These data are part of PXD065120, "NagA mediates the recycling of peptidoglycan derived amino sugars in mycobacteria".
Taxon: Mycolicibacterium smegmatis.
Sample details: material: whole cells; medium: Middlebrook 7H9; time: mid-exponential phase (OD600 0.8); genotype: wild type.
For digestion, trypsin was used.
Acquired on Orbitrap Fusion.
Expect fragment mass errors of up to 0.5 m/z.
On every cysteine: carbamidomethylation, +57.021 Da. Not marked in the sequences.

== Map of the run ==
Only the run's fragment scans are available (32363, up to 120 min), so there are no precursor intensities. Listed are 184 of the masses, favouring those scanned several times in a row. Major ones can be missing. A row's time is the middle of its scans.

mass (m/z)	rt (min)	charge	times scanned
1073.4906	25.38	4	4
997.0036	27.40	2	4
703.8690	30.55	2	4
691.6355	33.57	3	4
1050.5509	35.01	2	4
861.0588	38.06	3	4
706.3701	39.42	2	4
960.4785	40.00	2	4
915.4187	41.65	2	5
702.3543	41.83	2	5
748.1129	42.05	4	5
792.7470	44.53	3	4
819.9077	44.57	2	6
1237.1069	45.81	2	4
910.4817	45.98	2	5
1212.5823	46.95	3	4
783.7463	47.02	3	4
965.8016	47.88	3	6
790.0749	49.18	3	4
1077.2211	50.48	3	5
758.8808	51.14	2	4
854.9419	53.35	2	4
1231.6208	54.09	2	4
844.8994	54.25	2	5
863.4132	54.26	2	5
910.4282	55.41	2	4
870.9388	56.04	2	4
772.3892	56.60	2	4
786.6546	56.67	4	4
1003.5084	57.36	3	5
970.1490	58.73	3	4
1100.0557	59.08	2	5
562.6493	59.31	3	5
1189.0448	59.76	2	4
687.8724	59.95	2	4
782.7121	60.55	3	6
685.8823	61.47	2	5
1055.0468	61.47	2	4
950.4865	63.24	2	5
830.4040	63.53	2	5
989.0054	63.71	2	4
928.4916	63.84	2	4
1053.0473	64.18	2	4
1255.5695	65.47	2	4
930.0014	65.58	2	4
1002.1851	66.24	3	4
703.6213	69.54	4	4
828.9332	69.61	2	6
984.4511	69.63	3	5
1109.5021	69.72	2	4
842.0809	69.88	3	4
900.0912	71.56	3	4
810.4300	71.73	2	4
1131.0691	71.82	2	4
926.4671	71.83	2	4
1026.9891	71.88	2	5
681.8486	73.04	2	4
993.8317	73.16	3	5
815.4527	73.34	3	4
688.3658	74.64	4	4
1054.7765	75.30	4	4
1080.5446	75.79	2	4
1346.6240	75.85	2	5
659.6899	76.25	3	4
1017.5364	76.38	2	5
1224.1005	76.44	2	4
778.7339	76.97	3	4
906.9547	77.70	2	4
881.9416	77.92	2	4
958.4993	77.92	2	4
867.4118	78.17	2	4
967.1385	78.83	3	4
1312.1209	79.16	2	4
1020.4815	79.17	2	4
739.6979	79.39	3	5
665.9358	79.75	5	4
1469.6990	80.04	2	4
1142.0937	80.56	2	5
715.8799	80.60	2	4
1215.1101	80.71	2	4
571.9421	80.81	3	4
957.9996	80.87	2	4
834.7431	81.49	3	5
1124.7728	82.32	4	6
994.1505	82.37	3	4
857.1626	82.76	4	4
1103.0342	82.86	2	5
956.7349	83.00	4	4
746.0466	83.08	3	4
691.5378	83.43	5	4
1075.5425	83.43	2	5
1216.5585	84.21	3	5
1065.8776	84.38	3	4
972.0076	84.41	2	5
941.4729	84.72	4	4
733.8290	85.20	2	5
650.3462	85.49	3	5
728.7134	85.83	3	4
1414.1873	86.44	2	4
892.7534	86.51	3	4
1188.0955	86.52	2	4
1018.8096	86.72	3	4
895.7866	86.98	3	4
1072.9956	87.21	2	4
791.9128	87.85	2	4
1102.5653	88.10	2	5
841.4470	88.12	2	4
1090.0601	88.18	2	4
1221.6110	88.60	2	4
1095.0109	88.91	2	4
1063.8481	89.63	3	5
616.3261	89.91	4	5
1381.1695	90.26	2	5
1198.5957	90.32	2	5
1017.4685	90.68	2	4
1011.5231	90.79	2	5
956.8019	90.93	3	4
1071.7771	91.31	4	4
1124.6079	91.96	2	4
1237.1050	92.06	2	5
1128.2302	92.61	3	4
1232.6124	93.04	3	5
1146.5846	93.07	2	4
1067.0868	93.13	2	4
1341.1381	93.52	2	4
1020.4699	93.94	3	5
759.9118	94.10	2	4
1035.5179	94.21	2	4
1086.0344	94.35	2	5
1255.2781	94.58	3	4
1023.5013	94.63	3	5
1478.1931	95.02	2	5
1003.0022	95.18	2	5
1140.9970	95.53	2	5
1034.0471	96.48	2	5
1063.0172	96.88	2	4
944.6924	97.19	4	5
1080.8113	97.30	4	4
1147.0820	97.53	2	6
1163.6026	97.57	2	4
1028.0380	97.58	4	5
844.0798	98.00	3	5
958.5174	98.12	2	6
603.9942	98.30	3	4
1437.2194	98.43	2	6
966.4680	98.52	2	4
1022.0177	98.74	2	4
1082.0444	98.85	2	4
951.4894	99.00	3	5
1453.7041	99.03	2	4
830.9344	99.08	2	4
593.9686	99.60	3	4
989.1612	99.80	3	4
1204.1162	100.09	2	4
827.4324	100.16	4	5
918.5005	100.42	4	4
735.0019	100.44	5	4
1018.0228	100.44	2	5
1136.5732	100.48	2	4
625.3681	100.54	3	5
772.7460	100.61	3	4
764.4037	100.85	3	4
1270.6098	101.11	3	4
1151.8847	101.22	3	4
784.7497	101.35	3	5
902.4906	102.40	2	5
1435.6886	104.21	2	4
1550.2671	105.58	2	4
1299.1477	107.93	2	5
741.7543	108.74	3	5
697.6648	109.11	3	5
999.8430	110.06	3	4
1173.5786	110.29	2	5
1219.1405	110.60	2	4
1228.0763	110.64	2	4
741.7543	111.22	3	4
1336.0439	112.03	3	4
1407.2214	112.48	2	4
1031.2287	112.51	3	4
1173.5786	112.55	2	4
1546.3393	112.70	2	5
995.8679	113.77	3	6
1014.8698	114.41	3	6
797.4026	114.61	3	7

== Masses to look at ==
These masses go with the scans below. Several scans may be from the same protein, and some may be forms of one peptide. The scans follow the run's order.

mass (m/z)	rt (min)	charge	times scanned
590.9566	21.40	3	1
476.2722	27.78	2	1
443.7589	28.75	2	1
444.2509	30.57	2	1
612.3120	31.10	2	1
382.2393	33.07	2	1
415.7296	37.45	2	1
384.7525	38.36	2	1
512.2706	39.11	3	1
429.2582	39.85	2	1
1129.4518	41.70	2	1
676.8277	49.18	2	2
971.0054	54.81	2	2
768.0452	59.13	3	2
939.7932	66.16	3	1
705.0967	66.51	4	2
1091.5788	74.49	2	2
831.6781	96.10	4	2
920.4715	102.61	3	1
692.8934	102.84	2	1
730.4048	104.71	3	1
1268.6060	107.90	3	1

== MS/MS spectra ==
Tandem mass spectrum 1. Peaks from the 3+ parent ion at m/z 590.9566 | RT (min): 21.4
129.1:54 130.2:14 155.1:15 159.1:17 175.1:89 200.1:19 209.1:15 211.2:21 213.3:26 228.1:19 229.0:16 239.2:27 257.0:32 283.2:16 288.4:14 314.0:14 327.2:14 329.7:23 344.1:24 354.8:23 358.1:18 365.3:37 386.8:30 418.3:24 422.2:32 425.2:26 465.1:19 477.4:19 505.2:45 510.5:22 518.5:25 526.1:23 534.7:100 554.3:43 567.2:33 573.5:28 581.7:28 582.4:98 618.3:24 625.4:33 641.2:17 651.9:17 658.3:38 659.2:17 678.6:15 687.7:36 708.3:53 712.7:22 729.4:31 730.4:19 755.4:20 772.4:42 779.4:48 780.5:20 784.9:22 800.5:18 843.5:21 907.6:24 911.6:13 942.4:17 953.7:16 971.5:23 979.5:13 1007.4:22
Sequence: KQDSQAAAQAM[+15.9949]AEHIR
Match confidence: near certain, 99%
What each peak is:
m/z 129.1: b2²⁺
m/z 175.1: y1
m/z 213.3: y3²⁺
m/z 239.2: b2-H2O
m/z 257.0: b2
m/z 329.7: b6²⁺
m/z 344.1: a3
m/z 365.3: b7²⁺
m/z 386.8: y6²⁺
m/z 422.2: y7²⁺
m/z 425.2: y3
m/z 477.4: y8-H2O²⁺
m/z 554.3: y4
m/z 625.4: y5
m/z 658.3: b6
m/z 659.2: b6 13C
m/z 729.4: b7
m/z 730.4: b7 13C
m/z 772.4: y6
m/z 800.5: b8
m/z 843.5: y7
m/z 971.5: y8

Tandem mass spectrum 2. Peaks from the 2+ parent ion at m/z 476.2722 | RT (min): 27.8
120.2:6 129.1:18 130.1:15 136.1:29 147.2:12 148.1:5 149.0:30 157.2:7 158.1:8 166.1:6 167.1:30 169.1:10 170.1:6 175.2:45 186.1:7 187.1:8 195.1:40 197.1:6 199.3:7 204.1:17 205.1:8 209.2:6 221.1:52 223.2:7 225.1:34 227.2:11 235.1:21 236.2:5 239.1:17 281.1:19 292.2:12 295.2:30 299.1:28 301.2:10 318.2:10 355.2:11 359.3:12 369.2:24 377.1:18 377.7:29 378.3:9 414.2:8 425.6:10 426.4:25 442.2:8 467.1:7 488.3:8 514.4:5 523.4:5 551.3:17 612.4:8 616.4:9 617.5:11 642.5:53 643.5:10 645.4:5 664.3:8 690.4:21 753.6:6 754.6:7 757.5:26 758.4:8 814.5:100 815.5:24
Sequence: HGDGAILIR
Match confidence: near certain, 99%
What each peak is:
m/z 157.2: y1-H2O
m/z 158.1: y1-NH3
m/z 167.1: a2
m/z 175.2: y1
m/z 195.1: b2
m/z 292.2: b3-H2O
m/z 514.4: y4
m/z 523.4: a6
m/z 551.3: b6
m/z 642.5: y6
m/z 643.5: y6 13C
m/z 664.3: b7
m/z 757.5: y7
m/z 758.4: y7 13C
m/z 814.5: y8
m/z 815.5: y8 13C

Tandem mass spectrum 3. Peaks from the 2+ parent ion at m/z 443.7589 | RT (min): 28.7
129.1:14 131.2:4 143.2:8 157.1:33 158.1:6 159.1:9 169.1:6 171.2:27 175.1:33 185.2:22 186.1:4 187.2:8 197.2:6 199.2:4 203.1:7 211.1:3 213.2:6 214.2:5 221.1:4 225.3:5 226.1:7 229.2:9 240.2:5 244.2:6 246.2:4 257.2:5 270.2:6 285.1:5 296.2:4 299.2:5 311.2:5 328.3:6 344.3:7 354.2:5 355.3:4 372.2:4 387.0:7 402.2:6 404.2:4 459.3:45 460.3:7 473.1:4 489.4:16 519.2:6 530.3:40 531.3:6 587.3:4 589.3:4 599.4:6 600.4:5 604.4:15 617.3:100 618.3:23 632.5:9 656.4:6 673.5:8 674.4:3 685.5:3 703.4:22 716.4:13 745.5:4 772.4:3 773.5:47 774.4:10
Sequence: LGVSAGGVAR
Match confidence: near certain, 99%
What each peak is:
m/z 143.2: a2
m/z 157.1: y1-H2O
m/z 171.2: b2
m/z 175.1: y1
m/z 229.2: y2-NH3
m/z 246.2: y2
m/z 270.2: b3
m/z 402.2: y4
m/z 459.3: y5
m/z 460.3: y5 13C
m/z 530.3: y6
m/z 531.3: y6 13C
m/z 599.4: y7-H2O
m/z 617.3: y7
m/z 618.3: y7 13C
m/z 716.4: y8
m/z 773.5: y9
m/z 774.4: y9 13C

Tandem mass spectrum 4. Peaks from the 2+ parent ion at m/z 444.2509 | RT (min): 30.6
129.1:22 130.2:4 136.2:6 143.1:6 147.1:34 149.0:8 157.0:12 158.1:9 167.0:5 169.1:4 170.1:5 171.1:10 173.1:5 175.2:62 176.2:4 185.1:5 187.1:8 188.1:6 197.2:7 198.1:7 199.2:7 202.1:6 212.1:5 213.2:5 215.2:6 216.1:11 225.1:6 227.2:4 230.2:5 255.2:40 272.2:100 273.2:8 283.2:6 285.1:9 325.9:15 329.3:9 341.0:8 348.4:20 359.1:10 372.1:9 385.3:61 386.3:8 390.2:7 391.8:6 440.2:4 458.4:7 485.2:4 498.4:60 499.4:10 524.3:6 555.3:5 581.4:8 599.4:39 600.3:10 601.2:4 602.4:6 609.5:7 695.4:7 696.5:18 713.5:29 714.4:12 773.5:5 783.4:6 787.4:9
Sequence: SSNTLIPR
Match confidence: near certain, 99%
What each peak is:
m/z 147.1: a2
m/z 157.0: b2-H2O
m/z 175.2: y1
m/z 255.2: y2-NH3
m/z 272.2: y2
m/z 348.4: y6-H2O²⁺
m/z 372.1: b4-H2O
m/z 385.3: y3
m/z 386.3: y3 13C
m/z 390.2: b4
m/z 485.2: b5-H2O
m/z 498.4: y4
m/z 499.4: y4 13C
m/z 581.4: y5-H2O
m/z 599.4: y5
m/z 600.3: y5 13C
m/z 696.5: y6-NH3 or b7-NH3
m/z 713.5: y6 or b7

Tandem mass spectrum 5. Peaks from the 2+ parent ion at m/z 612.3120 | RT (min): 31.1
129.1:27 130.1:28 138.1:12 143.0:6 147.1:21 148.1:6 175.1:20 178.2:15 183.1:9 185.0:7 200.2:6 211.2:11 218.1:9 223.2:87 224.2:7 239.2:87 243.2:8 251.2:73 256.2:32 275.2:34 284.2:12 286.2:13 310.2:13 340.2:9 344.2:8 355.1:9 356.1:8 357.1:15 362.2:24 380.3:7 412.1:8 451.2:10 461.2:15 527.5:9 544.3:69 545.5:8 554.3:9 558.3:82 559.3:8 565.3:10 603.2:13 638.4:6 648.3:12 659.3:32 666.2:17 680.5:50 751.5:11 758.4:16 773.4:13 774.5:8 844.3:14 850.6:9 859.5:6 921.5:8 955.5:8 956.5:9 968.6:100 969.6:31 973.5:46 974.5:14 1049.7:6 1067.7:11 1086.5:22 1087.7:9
Sequence: HLEANTPWGAK
Match confidence: near certain, 99%
What each peak is:
m/z 129.1: y1-H2O
m/z 130.1: y1-NH3
m/z 147.1: y1
m/z 200.2: y2-H2O
m/z 218.1: y2
m/z 223.2: a2
m/z 251.2: b2
m/z 275.2: y3
m/z 362.2: b3-H2O
m/z 380.3: b3
m/z 451.2: b4
m/z 461.2: y4
m/z 558.3: y5
m/z 559.3: y5 13C
m/z 565.3: b5
m/z 603.2: precursor-H2O²⁺
m/z 638.4: a6
m/z 648.3: b6-H2O
m/z 659.3: y6
m/z 666.2: b6
m/z 773.4: y7
m/z 774.5: y7 13C
m/z 844.3: y8
m/z 921.5: a8
m/z 973.5: y9
m/z 974.5: y9 13C
m/z 1086.5: y10
m/z 1087.7: y10 13C

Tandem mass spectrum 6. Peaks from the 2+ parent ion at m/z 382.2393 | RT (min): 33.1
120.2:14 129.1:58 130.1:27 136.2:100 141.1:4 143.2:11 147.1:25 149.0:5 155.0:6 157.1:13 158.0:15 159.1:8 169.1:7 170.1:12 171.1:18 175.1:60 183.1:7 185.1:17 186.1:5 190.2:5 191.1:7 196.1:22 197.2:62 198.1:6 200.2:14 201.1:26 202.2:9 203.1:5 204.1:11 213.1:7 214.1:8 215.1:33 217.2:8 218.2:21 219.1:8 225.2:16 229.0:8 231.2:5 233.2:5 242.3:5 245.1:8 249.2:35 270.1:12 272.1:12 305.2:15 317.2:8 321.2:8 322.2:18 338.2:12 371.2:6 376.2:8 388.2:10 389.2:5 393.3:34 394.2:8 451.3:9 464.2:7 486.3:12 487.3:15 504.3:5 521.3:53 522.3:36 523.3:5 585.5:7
Sequence: YLVAVAK
Match confidence: near certain, 98%
What each peak is:
m/z 129.1: y1-H2O
m/z 147.1: y1
m/z 200.2: y2-H2O
m/z 201.1: y2-NH3
m/z 218.2: y2
m/z 249.2: a2
m/z 317.2: y3
m/z 371.2: y4-NH3
m/z 376.2: b3
m/z 388.2: y4
m/z 487.3: y5

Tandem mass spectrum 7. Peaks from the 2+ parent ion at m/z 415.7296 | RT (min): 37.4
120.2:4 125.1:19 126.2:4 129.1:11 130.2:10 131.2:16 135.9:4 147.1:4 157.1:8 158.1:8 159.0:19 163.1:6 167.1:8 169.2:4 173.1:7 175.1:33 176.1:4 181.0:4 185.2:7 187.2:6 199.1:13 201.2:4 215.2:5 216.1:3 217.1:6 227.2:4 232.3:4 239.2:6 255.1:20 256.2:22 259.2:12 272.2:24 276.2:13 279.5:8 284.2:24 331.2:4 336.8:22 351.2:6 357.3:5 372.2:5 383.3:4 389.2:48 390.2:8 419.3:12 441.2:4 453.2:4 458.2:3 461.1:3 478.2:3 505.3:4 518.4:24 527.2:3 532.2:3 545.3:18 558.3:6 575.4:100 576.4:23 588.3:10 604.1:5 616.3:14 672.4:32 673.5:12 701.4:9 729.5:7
Sequence: ASPWLTR
Match confidence: near certain, 98%
What each peak is:
m/z 131.2: a2
m/z 157.1: y1-H2O
m/z 175.1: y1
m/z 256.2: b3
m/z 259.2: y2-NH3
m/z 276.2: y2
m/z 336.8: y5²⁺
m/z 372.2: y3-NH3
m/z 389.2: y3
m/z 390.2: y3 13C
m/z 558.3: y4-NH3
m/z 575.4: y4
m/z 576.4: y4 13C
m/z 672.4: y5
m/z 673.5: y5 13C

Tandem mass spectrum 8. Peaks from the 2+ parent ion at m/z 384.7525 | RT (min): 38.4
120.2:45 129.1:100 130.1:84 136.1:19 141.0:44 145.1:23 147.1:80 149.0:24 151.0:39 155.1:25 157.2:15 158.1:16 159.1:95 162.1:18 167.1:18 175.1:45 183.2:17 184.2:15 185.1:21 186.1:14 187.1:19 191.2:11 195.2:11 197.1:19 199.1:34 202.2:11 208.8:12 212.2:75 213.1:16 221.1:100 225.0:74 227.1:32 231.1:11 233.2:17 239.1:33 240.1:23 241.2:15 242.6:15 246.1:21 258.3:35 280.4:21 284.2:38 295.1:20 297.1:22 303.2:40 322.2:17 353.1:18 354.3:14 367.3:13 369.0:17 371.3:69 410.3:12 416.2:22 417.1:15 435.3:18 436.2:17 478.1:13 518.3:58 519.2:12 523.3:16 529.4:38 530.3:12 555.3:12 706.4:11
Sequence: unidentified

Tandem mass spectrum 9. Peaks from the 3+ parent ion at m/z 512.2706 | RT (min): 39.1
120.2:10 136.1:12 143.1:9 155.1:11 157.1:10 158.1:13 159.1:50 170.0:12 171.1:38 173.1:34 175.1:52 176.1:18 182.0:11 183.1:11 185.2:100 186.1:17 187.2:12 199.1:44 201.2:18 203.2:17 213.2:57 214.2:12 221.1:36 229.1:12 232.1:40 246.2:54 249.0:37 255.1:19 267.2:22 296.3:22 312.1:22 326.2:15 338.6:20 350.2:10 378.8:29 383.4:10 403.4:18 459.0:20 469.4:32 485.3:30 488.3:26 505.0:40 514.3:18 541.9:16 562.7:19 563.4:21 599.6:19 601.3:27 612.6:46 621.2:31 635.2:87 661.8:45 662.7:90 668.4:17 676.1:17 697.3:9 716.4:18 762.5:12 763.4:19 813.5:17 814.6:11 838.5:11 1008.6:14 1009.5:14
Sequence: EHADRIPDIIEAR
Match confidence: near certain, 99%
What each peak is:
m/z 157.1: y1-H2O
m/z 158.1: y1-NH3
m/z 175.1: y1
m/z 229.1: y2-NH3
m/z 246.2: y2
m/z 267.2: b2
m/z 469.4: y12³⁺
m/z 488.3: y4
m/z 541.9: y9²⁺
m/z 599.6: y10²⁺
m/z 601.3: y5
m/z 635.2: y11²⁺
m/z 716.4: y6
m/z 813.5: y7
m/z 814.6: y7 13C

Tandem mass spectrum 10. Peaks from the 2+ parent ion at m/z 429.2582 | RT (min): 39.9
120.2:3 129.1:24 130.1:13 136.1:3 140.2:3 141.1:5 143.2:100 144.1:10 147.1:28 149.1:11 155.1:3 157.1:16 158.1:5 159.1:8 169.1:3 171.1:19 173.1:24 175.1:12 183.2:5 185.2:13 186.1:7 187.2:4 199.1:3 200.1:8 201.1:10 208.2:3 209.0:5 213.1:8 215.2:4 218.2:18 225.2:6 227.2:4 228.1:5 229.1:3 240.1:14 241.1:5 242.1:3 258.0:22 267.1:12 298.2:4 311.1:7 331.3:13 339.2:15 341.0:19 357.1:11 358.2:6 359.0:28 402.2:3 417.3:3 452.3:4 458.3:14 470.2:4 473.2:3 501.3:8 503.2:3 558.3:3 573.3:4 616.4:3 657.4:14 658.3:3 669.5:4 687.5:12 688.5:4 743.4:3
Sequence: GIEQVLAK
Match confidence: very likely, 85%
What each peak is:
m/z 129.1: y1-H2O
m/z 143.2: a2
m/z 147.1: y1
m/z 171.1: b2
m/z 201.1: y2-NH3
m/z 218.2: y2
m/z 331.3: y3
m/z 558.3: y5
m/z 669.5: y6-H2O
m/z 687.5: y6
m/z 688.5: y6 13C

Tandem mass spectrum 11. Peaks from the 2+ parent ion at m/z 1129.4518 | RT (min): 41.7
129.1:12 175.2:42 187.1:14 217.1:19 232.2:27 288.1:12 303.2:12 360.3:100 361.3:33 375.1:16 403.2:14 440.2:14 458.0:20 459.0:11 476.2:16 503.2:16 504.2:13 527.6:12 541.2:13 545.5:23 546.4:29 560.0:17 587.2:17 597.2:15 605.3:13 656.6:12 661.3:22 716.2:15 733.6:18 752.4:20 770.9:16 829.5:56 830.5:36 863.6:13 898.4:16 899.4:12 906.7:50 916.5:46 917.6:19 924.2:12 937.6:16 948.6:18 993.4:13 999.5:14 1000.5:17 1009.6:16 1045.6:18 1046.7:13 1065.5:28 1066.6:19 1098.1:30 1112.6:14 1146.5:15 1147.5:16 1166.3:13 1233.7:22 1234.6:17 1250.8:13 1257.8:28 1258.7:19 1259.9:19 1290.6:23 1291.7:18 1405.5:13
Sequence: SDDTGEFTDGSTESPADADGAGR
Match confidence: near certain, 99%
What each peak is:
m/z 175.2: y1 or a2
m/z 232.2: y2
m/z 303.2: y3
m/z 360.3: y4
m/z 361.3: y4 13C
m/z 476.2: b5
m/z 546.4: y6
m/z 587.2: b6-H2O
m/z 605.3: b6
m/z 661.3: y7
m/z 752.4: b7
m/z 829.5: y9
m/z 830.5: y9 13C
m/z 898.4: y10-H2O
m/z 916.5: y10
m/z 917.6: y10 13C
m/z 1045.6: y11
m/z 1046.7: y11 13C
m/z 1112.6: b11
m/z 1146.5: y12
m/z 1233.7: y13
m/z 1234.6: y13 13C
m/z 1290.6: y14
m/z 1291.7: y14 13C
m/z 1405.5: y15

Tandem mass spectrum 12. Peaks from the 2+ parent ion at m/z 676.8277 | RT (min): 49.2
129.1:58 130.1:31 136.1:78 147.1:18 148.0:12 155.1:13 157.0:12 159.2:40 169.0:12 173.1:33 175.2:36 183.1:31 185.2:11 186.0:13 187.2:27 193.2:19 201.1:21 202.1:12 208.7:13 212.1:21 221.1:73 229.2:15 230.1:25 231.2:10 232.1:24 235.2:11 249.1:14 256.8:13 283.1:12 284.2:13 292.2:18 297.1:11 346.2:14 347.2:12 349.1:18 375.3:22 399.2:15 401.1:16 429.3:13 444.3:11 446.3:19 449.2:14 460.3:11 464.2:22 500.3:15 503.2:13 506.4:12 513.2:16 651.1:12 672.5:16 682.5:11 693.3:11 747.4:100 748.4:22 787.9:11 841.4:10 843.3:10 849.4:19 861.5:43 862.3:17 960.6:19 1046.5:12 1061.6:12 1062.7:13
Sequence: YGATVNPWDTTK
Match confidence: near certain, 99%
What each peak is:
m/z 129.1: y1-H2O
m/z 147.1: y1
m/z 159.2: imm W
m/z 193.2: a2
m/z 221.1: b2
m/z 230.1: y2-H2O
m/z 292.2: b3
m/z 349.1: y3
m/z 375.3: b4-H2O
m/z 446.3: y4-H2O
m/z 464.2: y4
m/z 747.4: y6
m/z 748.4: y6 13C
m/z 861.5: y7
m/z 862.3: y7 13C
m/z 960.6: y8
m/z 1061.6: y9

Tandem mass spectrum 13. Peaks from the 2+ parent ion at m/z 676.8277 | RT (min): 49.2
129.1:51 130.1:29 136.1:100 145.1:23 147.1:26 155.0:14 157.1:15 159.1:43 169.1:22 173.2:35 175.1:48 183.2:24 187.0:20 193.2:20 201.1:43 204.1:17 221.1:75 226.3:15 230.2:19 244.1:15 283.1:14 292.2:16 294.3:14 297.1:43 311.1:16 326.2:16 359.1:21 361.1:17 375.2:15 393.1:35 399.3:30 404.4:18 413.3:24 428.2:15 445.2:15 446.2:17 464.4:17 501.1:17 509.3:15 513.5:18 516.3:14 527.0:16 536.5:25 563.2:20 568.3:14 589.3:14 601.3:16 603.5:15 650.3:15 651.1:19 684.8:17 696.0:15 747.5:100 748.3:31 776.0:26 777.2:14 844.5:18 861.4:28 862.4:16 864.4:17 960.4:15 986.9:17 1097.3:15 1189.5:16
The same precursor as scan 12 and at about the same time. Shared peaks include that scan's b2, b3, y1, y6, y7 and y8.
Sequence: YGATVNPWDTTK
Match confidence: near certain, 99%
What each peak is:
m/z 129.1: y1-H2O
m/z 147.1: y1
m/z 159.1: imm W
m/z 193.2: a2
m/z 221.1: b2
m/z 292.2: b3
m/z 375.2: b4-H2O
m/z 393.1: b4
m/z 446.2: y4-H2O
m/z 589.3: b6-NH3
m/z 650.3: y5
m/z 747.5: y6
m/z 748.3: y6 13C
m/z 861.4: y7
m/z 862.4: y7 13C
m/z 960.4: y8
m/z 1189.5: y11 or b11-NH3

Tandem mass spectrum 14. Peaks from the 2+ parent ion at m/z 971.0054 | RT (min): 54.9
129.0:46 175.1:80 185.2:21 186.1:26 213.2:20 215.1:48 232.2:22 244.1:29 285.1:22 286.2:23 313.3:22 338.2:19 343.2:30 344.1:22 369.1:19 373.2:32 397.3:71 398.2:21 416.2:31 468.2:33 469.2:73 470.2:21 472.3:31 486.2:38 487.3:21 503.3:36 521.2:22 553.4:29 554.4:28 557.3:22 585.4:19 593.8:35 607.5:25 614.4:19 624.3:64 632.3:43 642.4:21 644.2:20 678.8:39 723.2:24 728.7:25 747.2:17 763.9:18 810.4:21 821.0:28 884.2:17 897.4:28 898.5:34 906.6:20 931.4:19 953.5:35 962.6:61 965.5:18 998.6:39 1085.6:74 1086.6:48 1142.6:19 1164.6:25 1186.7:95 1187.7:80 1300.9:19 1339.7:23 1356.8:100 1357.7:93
Sequence: EIGDAVGLTSTSSVAHQLR
Match confidence: near certain, 99%
What each peak is:
m/z 175.1: y1
m/z 215.1: a2
m/z 397.3: b4-H2O
m/z 416.2: y3
m/z 468.2: b5-H2O
m/z 486.2: b5
m/z 553.4: y4
m/z 557.3: a6
m/z 585.4: b6
m/z 593.8: y11²⁺
m/z 614.4: a7
m/z 624.3: y5
m/z 642.4: b7
m/z 678.8: y13²⁺
m/z 763.9: y15²⁺
m/z 810.4: y7
m/z 884.2: b18²⁺
m/z 906.6: y18²⁺
m/z 998.6: y9
m/z 1085.6: y10
m/z 1086.6: y10 13C
m/z 1186.7: y11
m/z 1187.7: y11 13C
m/z 1339.7: y13-NH3
m/z 1356.8: y13
m/z 1357.7: y13 13C

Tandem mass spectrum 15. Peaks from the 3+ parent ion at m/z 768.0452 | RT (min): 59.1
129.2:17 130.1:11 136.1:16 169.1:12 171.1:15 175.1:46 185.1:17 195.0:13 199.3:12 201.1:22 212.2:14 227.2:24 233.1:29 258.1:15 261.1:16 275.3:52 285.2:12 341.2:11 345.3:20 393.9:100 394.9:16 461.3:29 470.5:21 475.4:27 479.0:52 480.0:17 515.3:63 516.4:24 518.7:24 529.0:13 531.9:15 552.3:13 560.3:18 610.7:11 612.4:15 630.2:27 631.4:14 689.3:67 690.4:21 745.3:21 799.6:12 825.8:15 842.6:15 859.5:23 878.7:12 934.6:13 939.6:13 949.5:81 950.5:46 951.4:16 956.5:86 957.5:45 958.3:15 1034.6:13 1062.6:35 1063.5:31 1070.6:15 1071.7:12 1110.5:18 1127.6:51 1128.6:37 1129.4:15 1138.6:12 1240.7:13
Sequence: HHGEVEPYILGNPNDDGLGIR
Match confidence: near certain, 99%
What each peak is:
m/z 136.1: imm Y
m/z 175.1: y1
m/z 275.3: b2
m/z 345.3: y3
m/z 393.9: b7²⁺
m/z 461.3: b4
m/z 475.4: b8²⁺
m/z 479.0: y9²⁺
m/z 515.3: y5
m/z 516.4: y5 13C
m/z 531.9: b9²⁺
m/z 560.3: b5
m/z 689.3: b6
m/z 690.4: b6 13C
m/z 745.3: y7
m/z 859.5: y8
m/z 949.5: b8
m/z 950.5: b8 13C
m/z 956.5: y9
m/z 957.5: y9 13C
m/z 1034.6: a9
m/z 1062.6: b9
m/z 1070.6: y10
m/z 1071.7: y10 13C
m/z 1127.6: y11
m/z 1128.6: y11 13C
m/z 1240.7: y12

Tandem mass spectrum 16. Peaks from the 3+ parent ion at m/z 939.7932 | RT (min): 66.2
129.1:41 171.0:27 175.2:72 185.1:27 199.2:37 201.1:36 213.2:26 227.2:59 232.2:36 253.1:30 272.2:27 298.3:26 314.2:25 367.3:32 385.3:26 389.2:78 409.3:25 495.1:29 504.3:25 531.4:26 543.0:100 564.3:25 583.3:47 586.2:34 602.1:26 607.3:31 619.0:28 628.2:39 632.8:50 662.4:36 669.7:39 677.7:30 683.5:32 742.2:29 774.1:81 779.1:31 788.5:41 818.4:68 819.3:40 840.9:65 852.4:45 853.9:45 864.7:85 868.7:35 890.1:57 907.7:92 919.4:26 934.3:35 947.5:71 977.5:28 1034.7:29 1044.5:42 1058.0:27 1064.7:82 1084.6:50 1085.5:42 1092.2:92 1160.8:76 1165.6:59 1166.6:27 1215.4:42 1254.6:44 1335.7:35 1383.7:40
Sequence: LLASLHDDEGNVAVEGLHEATAADVDR
Match confidence: near certain, 99%
What each peak is:
m/z 175.2: y1
m/z 199.2: a2
m/z 227.2: b2
m/z 272.2: y2-H2O
m/z 298.3: b3
m/z 385.3: b4
m/z 389.2: y3
m/z 495.1: y14³⁺
m/z 504.3: y4
m/z 543.0: y10²⁺
m/z 583.3: b11²⁺
m/z 632.8: b12²⁺
m/z 742.2: y14²⁺
m/z 818.4: y8
m/z 819.3: y8 13C
m/z 840.9: y24³⁺
m/z 864.7: y25³⁺
m/z 947.5: y9
m/z 977.5: y19²⁺ or b9-NH3
m/z 1034.7: y20²⁺
m/z 1084.6: y10
m/z 1085.5: y10 13C
m/z 1092.2: y21²⁺
m/z 1160.8: y22²⁺
m/z 1165.6: b11
m/z 1166.6: b11 13C
m/z 1215.4: b24²⁺
m/z 1254.6: y12
m/z 1335.7: b13
m/z 1383.7: y13

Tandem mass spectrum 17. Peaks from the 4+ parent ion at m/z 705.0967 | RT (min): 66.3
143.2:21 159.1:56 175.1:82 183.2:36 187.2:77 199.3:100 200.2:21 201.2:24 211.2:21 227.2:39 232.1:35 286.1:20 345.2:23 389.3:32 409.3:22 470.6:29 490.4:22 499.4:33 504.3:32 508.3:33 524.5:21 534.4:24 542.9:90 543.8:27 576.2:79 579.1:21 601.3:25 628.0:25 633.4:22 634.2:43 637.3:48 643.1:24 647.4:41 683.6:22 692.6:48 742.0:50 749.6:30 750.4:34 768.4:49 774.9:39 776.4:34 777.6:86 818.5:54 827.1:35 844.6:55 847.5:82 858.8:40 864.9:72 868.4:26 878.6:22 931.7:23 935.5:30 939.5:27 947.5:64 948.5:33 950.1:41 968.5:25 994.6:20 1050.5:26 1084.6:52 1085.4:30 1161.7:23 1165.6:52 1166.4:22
Same neutral mass as scan 16, in a different charge state and at about the same time. Recurring here: that scan's y1, y3, y4, y8, y9, y10, y10²⁺ and y14²⁺.
Sequence: LLASLHDDEGNVAVEGLHEATAADVDR
Match confidence: near certain, 99%
What each peak is:
m/z 175.1: y1
m/z 199.3: a2
m/z 227.2: b2
m/z 389.3: y3
m/z 504.3: y4
m/z 542.9: y10²⁺
m/z 628.0: y12²⁺
m/z 683.6: y13-H2O²⁺
m/z 692.6: y13²⁺
m/z 742.0: y14²⁺
m/z 750.4: b7
m/z 777.6: y15²⁺
m/z 818.5: y8
m/z 827.1: y16²⁺
m/z 847.5: b8-H2O
m/z 947.5: y9
m/z 948.5: y9 13C
m/z 994.6: b9
m/z 1084.6: y10
m/z 1085.4: y10 13C
m/z 1165.6: b11
m/z 1166.4: b11 13C

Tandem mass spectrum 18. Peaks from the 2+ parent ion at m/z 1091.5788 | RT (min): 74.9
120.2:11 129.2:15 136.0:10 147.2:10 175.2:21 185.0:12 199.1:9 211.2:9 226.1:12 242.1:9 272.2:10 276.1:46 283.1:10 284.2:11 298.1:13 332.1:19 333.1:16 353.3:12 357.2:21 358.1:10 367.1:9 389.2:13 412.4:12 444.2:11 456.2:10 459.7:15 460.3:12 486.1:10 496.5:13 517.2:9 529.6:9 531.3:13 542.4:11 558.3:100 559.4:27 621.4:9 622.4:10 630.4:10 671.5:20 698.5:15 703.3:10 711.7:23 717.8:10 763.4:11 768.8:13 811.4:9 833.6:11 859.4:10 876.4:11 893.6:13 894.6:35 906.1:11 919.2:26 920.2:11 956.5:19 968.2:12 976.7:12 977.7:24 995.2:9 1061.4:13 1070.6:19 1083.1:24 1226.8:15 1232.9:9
Sequence: ALFQVATPQGVNPSTIPQGEK
Match confidence: near certain, 99%
What each peak is:
m/z 120.2: imm F
m/z 129.2: y1-H2O
m/z 147.2: y1
m/z 185.0: b2
m/z 276.1: y2
m/z 332.1: b3
m/z 444.2: y4-NH3
m/z 460.3: b4
m/z 531.3: a5
m/z 542.4: b5-NH3
m/z 558.3: y5
m/z 630.4: b6
m/z 671.5: y6
m/z 811.4: b8-NH3
m/z 859.4: y8
m/z 956.5: y9 or b9
m/z 1070.6: y10
m/z 1226.8: b12 or y12

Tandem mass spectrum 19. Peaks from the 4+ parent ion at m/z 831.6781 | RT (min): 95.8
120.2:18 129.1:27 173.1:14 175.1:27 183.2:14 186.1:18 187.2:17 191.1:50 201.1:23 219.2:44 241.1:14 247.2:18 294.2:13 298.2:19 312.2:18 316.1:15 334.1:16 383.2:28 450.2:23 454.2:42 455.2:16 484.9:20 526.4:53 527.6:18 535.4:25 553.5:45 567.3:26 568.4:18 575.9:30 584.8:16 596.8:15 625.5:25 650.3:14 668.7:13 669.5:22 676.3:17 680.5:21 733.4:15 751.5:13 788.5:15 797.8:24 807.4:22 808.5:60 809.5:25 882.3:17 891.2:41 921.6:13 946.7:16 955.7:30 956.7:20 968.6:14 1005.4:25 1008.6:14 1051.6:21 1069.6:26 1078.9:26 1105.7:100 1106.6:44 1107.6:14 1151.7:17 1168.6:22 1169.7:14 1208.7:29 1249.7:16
Sequence: AFDGKPPVGVTVFVEGEEESGSPSLGALLAAHR
Match confidence: near certain, 99%
What each peak is:
m/z 120.2: imm F
m/z 175.1: y1
m/z 191.1: a2
m/z 201.1: b2-H2O
m/z 219.2: b2
m/z 294.2: y2-H2O
m/z 312.2: y2
m/z 316.1: b3-H2O
m/z 334.1: b3
m/z 383.2: y3
m/z 454.2: y4
m/z 455.2: y4 13C
m/z 484.9: b10²⁺
m/z 535.4: b11²⁺
m/z 553.5: y11²⁺
m/z 567.3: y5
m/z 584.8: b12²⁺
m/z 625.5: y13²⁺
m/z 680.5: y6
m/z 733.4: y7-H2O or y15²⁺
m/z 751.5: y7
m/z 797.8: y16²⁺
m/z 808.5: y8
m/z 809.5: y8 13C
m/z 891.2: y18²⁺
m/z 921.6: y9
m/z 955.7: y19²⁺
m/z 968.6: b10
m/z 1008.6: y10
m/z 1051.6: b11-H2O
m/z 1069.6: b11 or y21-H2O²⁺
m/z 1105.7: y11
m/z 1106.6: y11 13C
m/z 1168.6: b12
m/z 1169.7: b12 13C
m/z 1249.7: y13

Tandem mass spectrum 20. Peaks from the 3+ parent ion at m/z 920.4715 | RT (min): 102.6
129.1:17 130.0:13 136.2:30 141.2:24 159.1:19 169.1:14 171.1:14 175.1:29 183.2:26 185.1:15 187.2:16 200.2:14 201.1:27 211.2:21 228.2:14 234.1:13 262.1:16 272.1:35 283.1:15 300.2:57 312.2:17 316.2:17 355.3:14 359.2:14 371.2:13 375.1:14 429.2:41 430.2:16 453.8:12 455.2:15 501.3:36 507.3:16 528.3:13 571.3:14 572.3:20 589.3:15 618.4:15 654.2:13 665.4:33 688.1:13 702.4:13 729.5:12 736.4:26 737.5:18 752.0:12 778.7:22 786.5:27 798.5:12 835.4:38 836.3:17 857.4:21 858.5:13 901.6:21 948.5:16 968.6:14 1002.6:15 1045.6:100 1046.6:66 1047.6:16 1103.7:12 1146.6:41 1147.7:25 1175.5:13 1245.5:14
Sequence: LWEVTATDEAVQGNVTPIVSNFNVR
Match confidence: very likely, 90%
What each peak is:
m/z 159.1: imm W
m/z 175.1: y1
m/z 272.1: a2
m/z 300.2: b2
m/z 371.2: y3-NH3
m/z 429.2: b3
m/z 430.2: b3 13C
m/z 528.3: b4
m/z 736.4: y6
m/z 798.5: b15-H2O²⁺
m/z 835.4: y7
m/z 836.3: y7 13C
m/z 948.5: y8
m/z 1045.6: y9
m/z 1046.6: y9 13C
m/z 1146.6: y10
m/z 1147.7: y10 13C

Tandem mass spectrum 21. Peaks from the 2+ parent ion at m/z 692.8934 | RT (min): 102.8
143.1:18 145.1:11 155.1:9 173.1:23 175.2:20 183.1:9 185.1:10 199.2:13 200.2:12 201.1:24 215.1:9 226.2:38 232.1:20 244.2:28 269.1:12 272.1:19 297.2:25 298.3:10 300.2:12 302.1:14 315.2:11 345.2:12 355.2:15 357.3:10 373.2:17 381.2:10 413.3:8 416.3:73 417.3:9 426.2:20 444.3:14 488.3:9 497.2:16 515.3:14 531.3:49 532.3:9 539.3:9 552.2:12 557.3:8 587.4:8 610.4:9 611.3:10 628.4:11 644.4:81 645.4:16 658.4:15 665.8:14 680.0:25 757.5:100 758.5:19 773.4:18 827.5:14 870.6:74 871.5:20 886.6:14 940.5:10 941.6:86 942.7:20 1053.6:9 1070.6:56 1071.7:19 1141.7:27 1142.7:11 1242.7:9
Sequence: AATAEALLLDALGR
Match confidence: near certain, 99%
What each peak is:
m/z 143.1: b2
m/z 175.2: y1
m/z 215.1: y2-NH3
m/z 226.2: b3-H2O
m/z 232.1: y2
m/z 244.2: b3
m/z 297.2: b4-H2O
m/z 315.2: b4
m/z 345.2: y3
m/z 416.3: y4
m/z 417.3: y4 13C
m/z 426.2: b5-H2O
m/z 444.3: b5
m/z 497.2: b6-H2O
m/z 515.3: b6
m/z 531.3: y5
m/z 532.3: y5 13C
m/z 610.4: b7-H2O
m/z 628.4: b7
m/z 644.4: y6
m/z 645.4: y6 13C
m/z 757.5: y7
m/z 758.5: y7 13C
m/z 870.6: y8
m/z 871.5: y8 13C
m/z 941.6: y9
m/z 942.7: y9 13C
m/z 1070.6: y10
m/z 1071.7: y10 13C
m/z 1141.7: y11
m/z 1142.7: y11 13C
m/z 1242.7: y12

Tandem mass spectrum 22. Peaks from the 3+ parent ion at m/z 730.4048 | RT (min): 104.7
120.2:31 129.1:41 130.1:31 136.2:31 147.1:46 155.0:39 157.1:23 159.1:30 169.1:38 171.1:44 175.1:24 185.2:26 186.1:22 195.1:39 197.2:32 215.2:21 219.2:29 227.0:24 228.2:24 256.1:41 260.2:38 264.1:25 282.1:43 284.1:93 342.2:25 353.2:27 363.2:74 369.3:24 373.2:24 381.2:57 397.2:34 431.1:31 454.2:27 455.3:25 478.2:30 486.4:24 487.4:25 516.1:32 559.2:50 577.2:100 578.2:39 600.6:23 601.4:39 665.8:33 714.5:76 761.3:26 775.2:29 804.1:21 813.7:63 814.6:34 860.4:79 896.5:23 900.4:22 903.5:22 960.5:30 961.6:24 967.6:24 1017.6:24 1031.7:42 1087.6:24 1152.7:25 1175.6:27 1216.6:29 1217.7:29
Sequence: GHSVPVPGELGGAAM[+15.9949]VIDLLLK
Match confidence: near certain, 99%
What each peak is:
m/z 129.1: y1-H2O
m/z 147.1: y1
m/z 195.1: b2
m/z 260.2: y2
m/z 264.1: b3-H2O
m/z 282.1: b3
m/z 353.2: a4
m/z 363.2: b4-H2O
m/z 373.2: y3
m/z 381.2: b4
m/z 478.2: b5
m/z 486.4: y4
m/z 487.4: b10²⁺
m/z 516.1: b11²⁺
m/z 577.2: b6
m/z 578.2: b6 13C
m/z 601.4: y5
m/z 665.8: y13²⁺
m/z 714.5: y6
m/z 813.7: y7
m/z 814.6: y7 13C
m/z 860.4: b9
m/z 896.5: y18-NH3²⁺ or y18-H2O²⁺
m/z 900.4: b19-H2O²⁺ or b19-NH3²⁺
m/z 960.5: y8
m/z 961.6: y8 13C
m/z 1031.7: y9
m/z 1087.6: b12
m/z 1216.6: y12

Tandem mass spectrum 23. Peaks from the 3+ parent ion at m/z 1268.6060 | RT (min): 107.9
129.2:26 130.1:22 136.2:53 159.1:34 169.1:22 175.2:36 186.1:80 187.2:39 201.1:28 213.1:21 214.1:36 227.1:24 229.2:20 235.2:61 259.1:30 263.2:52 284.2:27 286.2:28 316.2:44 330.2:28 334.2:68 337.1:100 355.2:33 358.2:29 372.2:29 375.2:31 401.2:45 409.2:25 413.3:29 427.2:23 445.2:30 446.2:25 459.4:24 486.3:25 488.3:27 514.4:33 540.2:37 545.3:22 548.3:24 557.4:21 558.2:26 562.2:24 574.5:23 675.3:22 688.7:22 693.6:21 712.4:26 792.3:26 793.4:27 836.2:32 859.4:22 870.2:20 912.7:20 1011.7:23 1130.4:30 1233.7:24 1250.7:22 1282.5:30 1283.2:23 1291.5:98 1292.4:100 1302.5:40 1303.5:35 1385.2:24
Sequence: NVFDDTTDEWPQVSWESVAERDPDVLVLADLSR
Match confidence: long shot, 35%
What each peak is:
m/z 159.1: imm W
m/z 175.2: y1
m/z 186.1: a2
m/z 214.1: b2
m/z 358.2: y3-NH3
m/z 375.2: y3
m/z 675.3: b6-NH3
m/z 793.4: b7
m/z 1233.7: y22-H2O²⁺
m/z 1291.5: y23²⁺
m/z 1302.5: b11-H2O
m/z 1303.5: b11-H2O 13C

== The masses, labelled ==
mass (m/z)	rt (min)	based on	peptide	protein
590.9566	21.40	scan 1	KQDSQAAAQAM[+15.9949]AEHIR	GntR-family transcriptional regulator (I7FAK8)
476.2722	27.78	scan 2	HGDGAILIR	GntR-family transcriptional regulator (I7FAK8)
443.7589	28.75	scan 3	LGVSAGGVAR	Fumarate reductase/succinate dehydrogenase (I7FMU0)
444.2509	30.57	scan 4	SSNTLIPR	Peptidase M20 (I7GE21)
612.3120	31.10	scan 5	HLEANTPWGAK	Peptidase M20 (I7GE21)
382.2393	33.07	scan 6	YLVAVAK	Fumarate reductase/succinate dehydrogenase (I7FMU0)
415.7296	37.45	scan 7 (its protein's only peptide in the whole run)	ASPWLTR	Zinc finger CGNR domain-containing protein (A0QSM5) (rests on one peptide)
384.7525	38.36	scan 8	no label	-
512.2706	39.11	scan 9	EHADRIPDIIEAR	GntR-family transcriptional regulator (I7FAK8)
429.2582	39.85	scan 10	GIEQVLAK	thpA
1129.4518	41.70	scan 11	SDDTGEFTDGSTESPADADGAGR	lexA
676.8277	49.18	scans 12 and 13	YGATVNPWDTTK	amidase (I7FBM2)
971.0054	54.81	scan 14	EIGDAVGLTSTSSVAHQLR	lexA
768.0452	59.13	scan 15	HHGEVEPYILGNPNDDGLGIR	Fumarate reductase/succinate dehydrogenase (I7FMU0)
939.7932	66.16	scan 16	LLASLHDDEGNVAVEGLHEATAADVDR	Peptidase M20 (I7GE21)
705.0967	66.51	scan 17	LLASLHDDEGNVAVEGLHEATAADVDR	Peptidase M20 (I7GE21)
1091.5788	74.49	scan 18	ALFQVATPQGVNPSTIPQGEK	MPT63-like domain-containing protein (I7G7L1)
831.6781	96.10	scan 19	AFDGKPPVGVTVFVEGEEESGSPSLGALLAAHR	Peptidase M20 (I7GE21)
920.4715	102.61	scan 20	LWEVTATDEAVQGNVTPIVSNFNVR	MPT63-like domain-containing protein (I7G7L1)
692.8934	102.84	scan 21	AATAEALLLDALGR	Peptidase M20 (I7GE21)
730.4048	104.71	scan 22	GHSVPVPGELGGAAM[+15.9949]VIDLLLK	Fumarate reductase/succinate dehydrogenase (I7FMU0)
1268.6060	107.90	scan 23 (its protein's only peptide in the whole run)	NVFDDTTDEWPQVSWESVAERDPDVLVLADLSR (only a guess)	Periplasmic binding protein (A0R0Z3), if the peptide is right (rests on one peptide)

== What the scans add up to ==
- Scans 1, 2 and 9: 3 peptides of GntR-family transcriptional regulator (MSMEI_2120, I7FAK8). These scans cover residues 70-78, 91-103 and 204-219 of its 230 residues.
- Scans 3, 6, 15 and 22: 4 peptides of Fumarate reductase/succinate dehydrogenase (MSMEI_3570, I7FMU0). These scans cover residues 93-99, 166-187 and 260-290 of its 499 residues.
- Scans 4, 5, 16, 17, 19 and 21: 5 peptides of Peptidase M20 (MSMEI_4635, I7GE21). These scans cover residues 133-165, 228-254, 300-307, 332-342 and 429-442 of its 442 residues.
- Scans 11 and 14: 2 peptides of LexA repressor (lexA, A0QVY5). These scans cover residues 2-24 and 58-76 of its 243 residues.
- Scans 18 and 20: 2 peptides of MPT63-like domain-containing protein (MSMEI_5264, I7G7L1). These scans cover residues 77-101 and 110-130 of its 346 residues.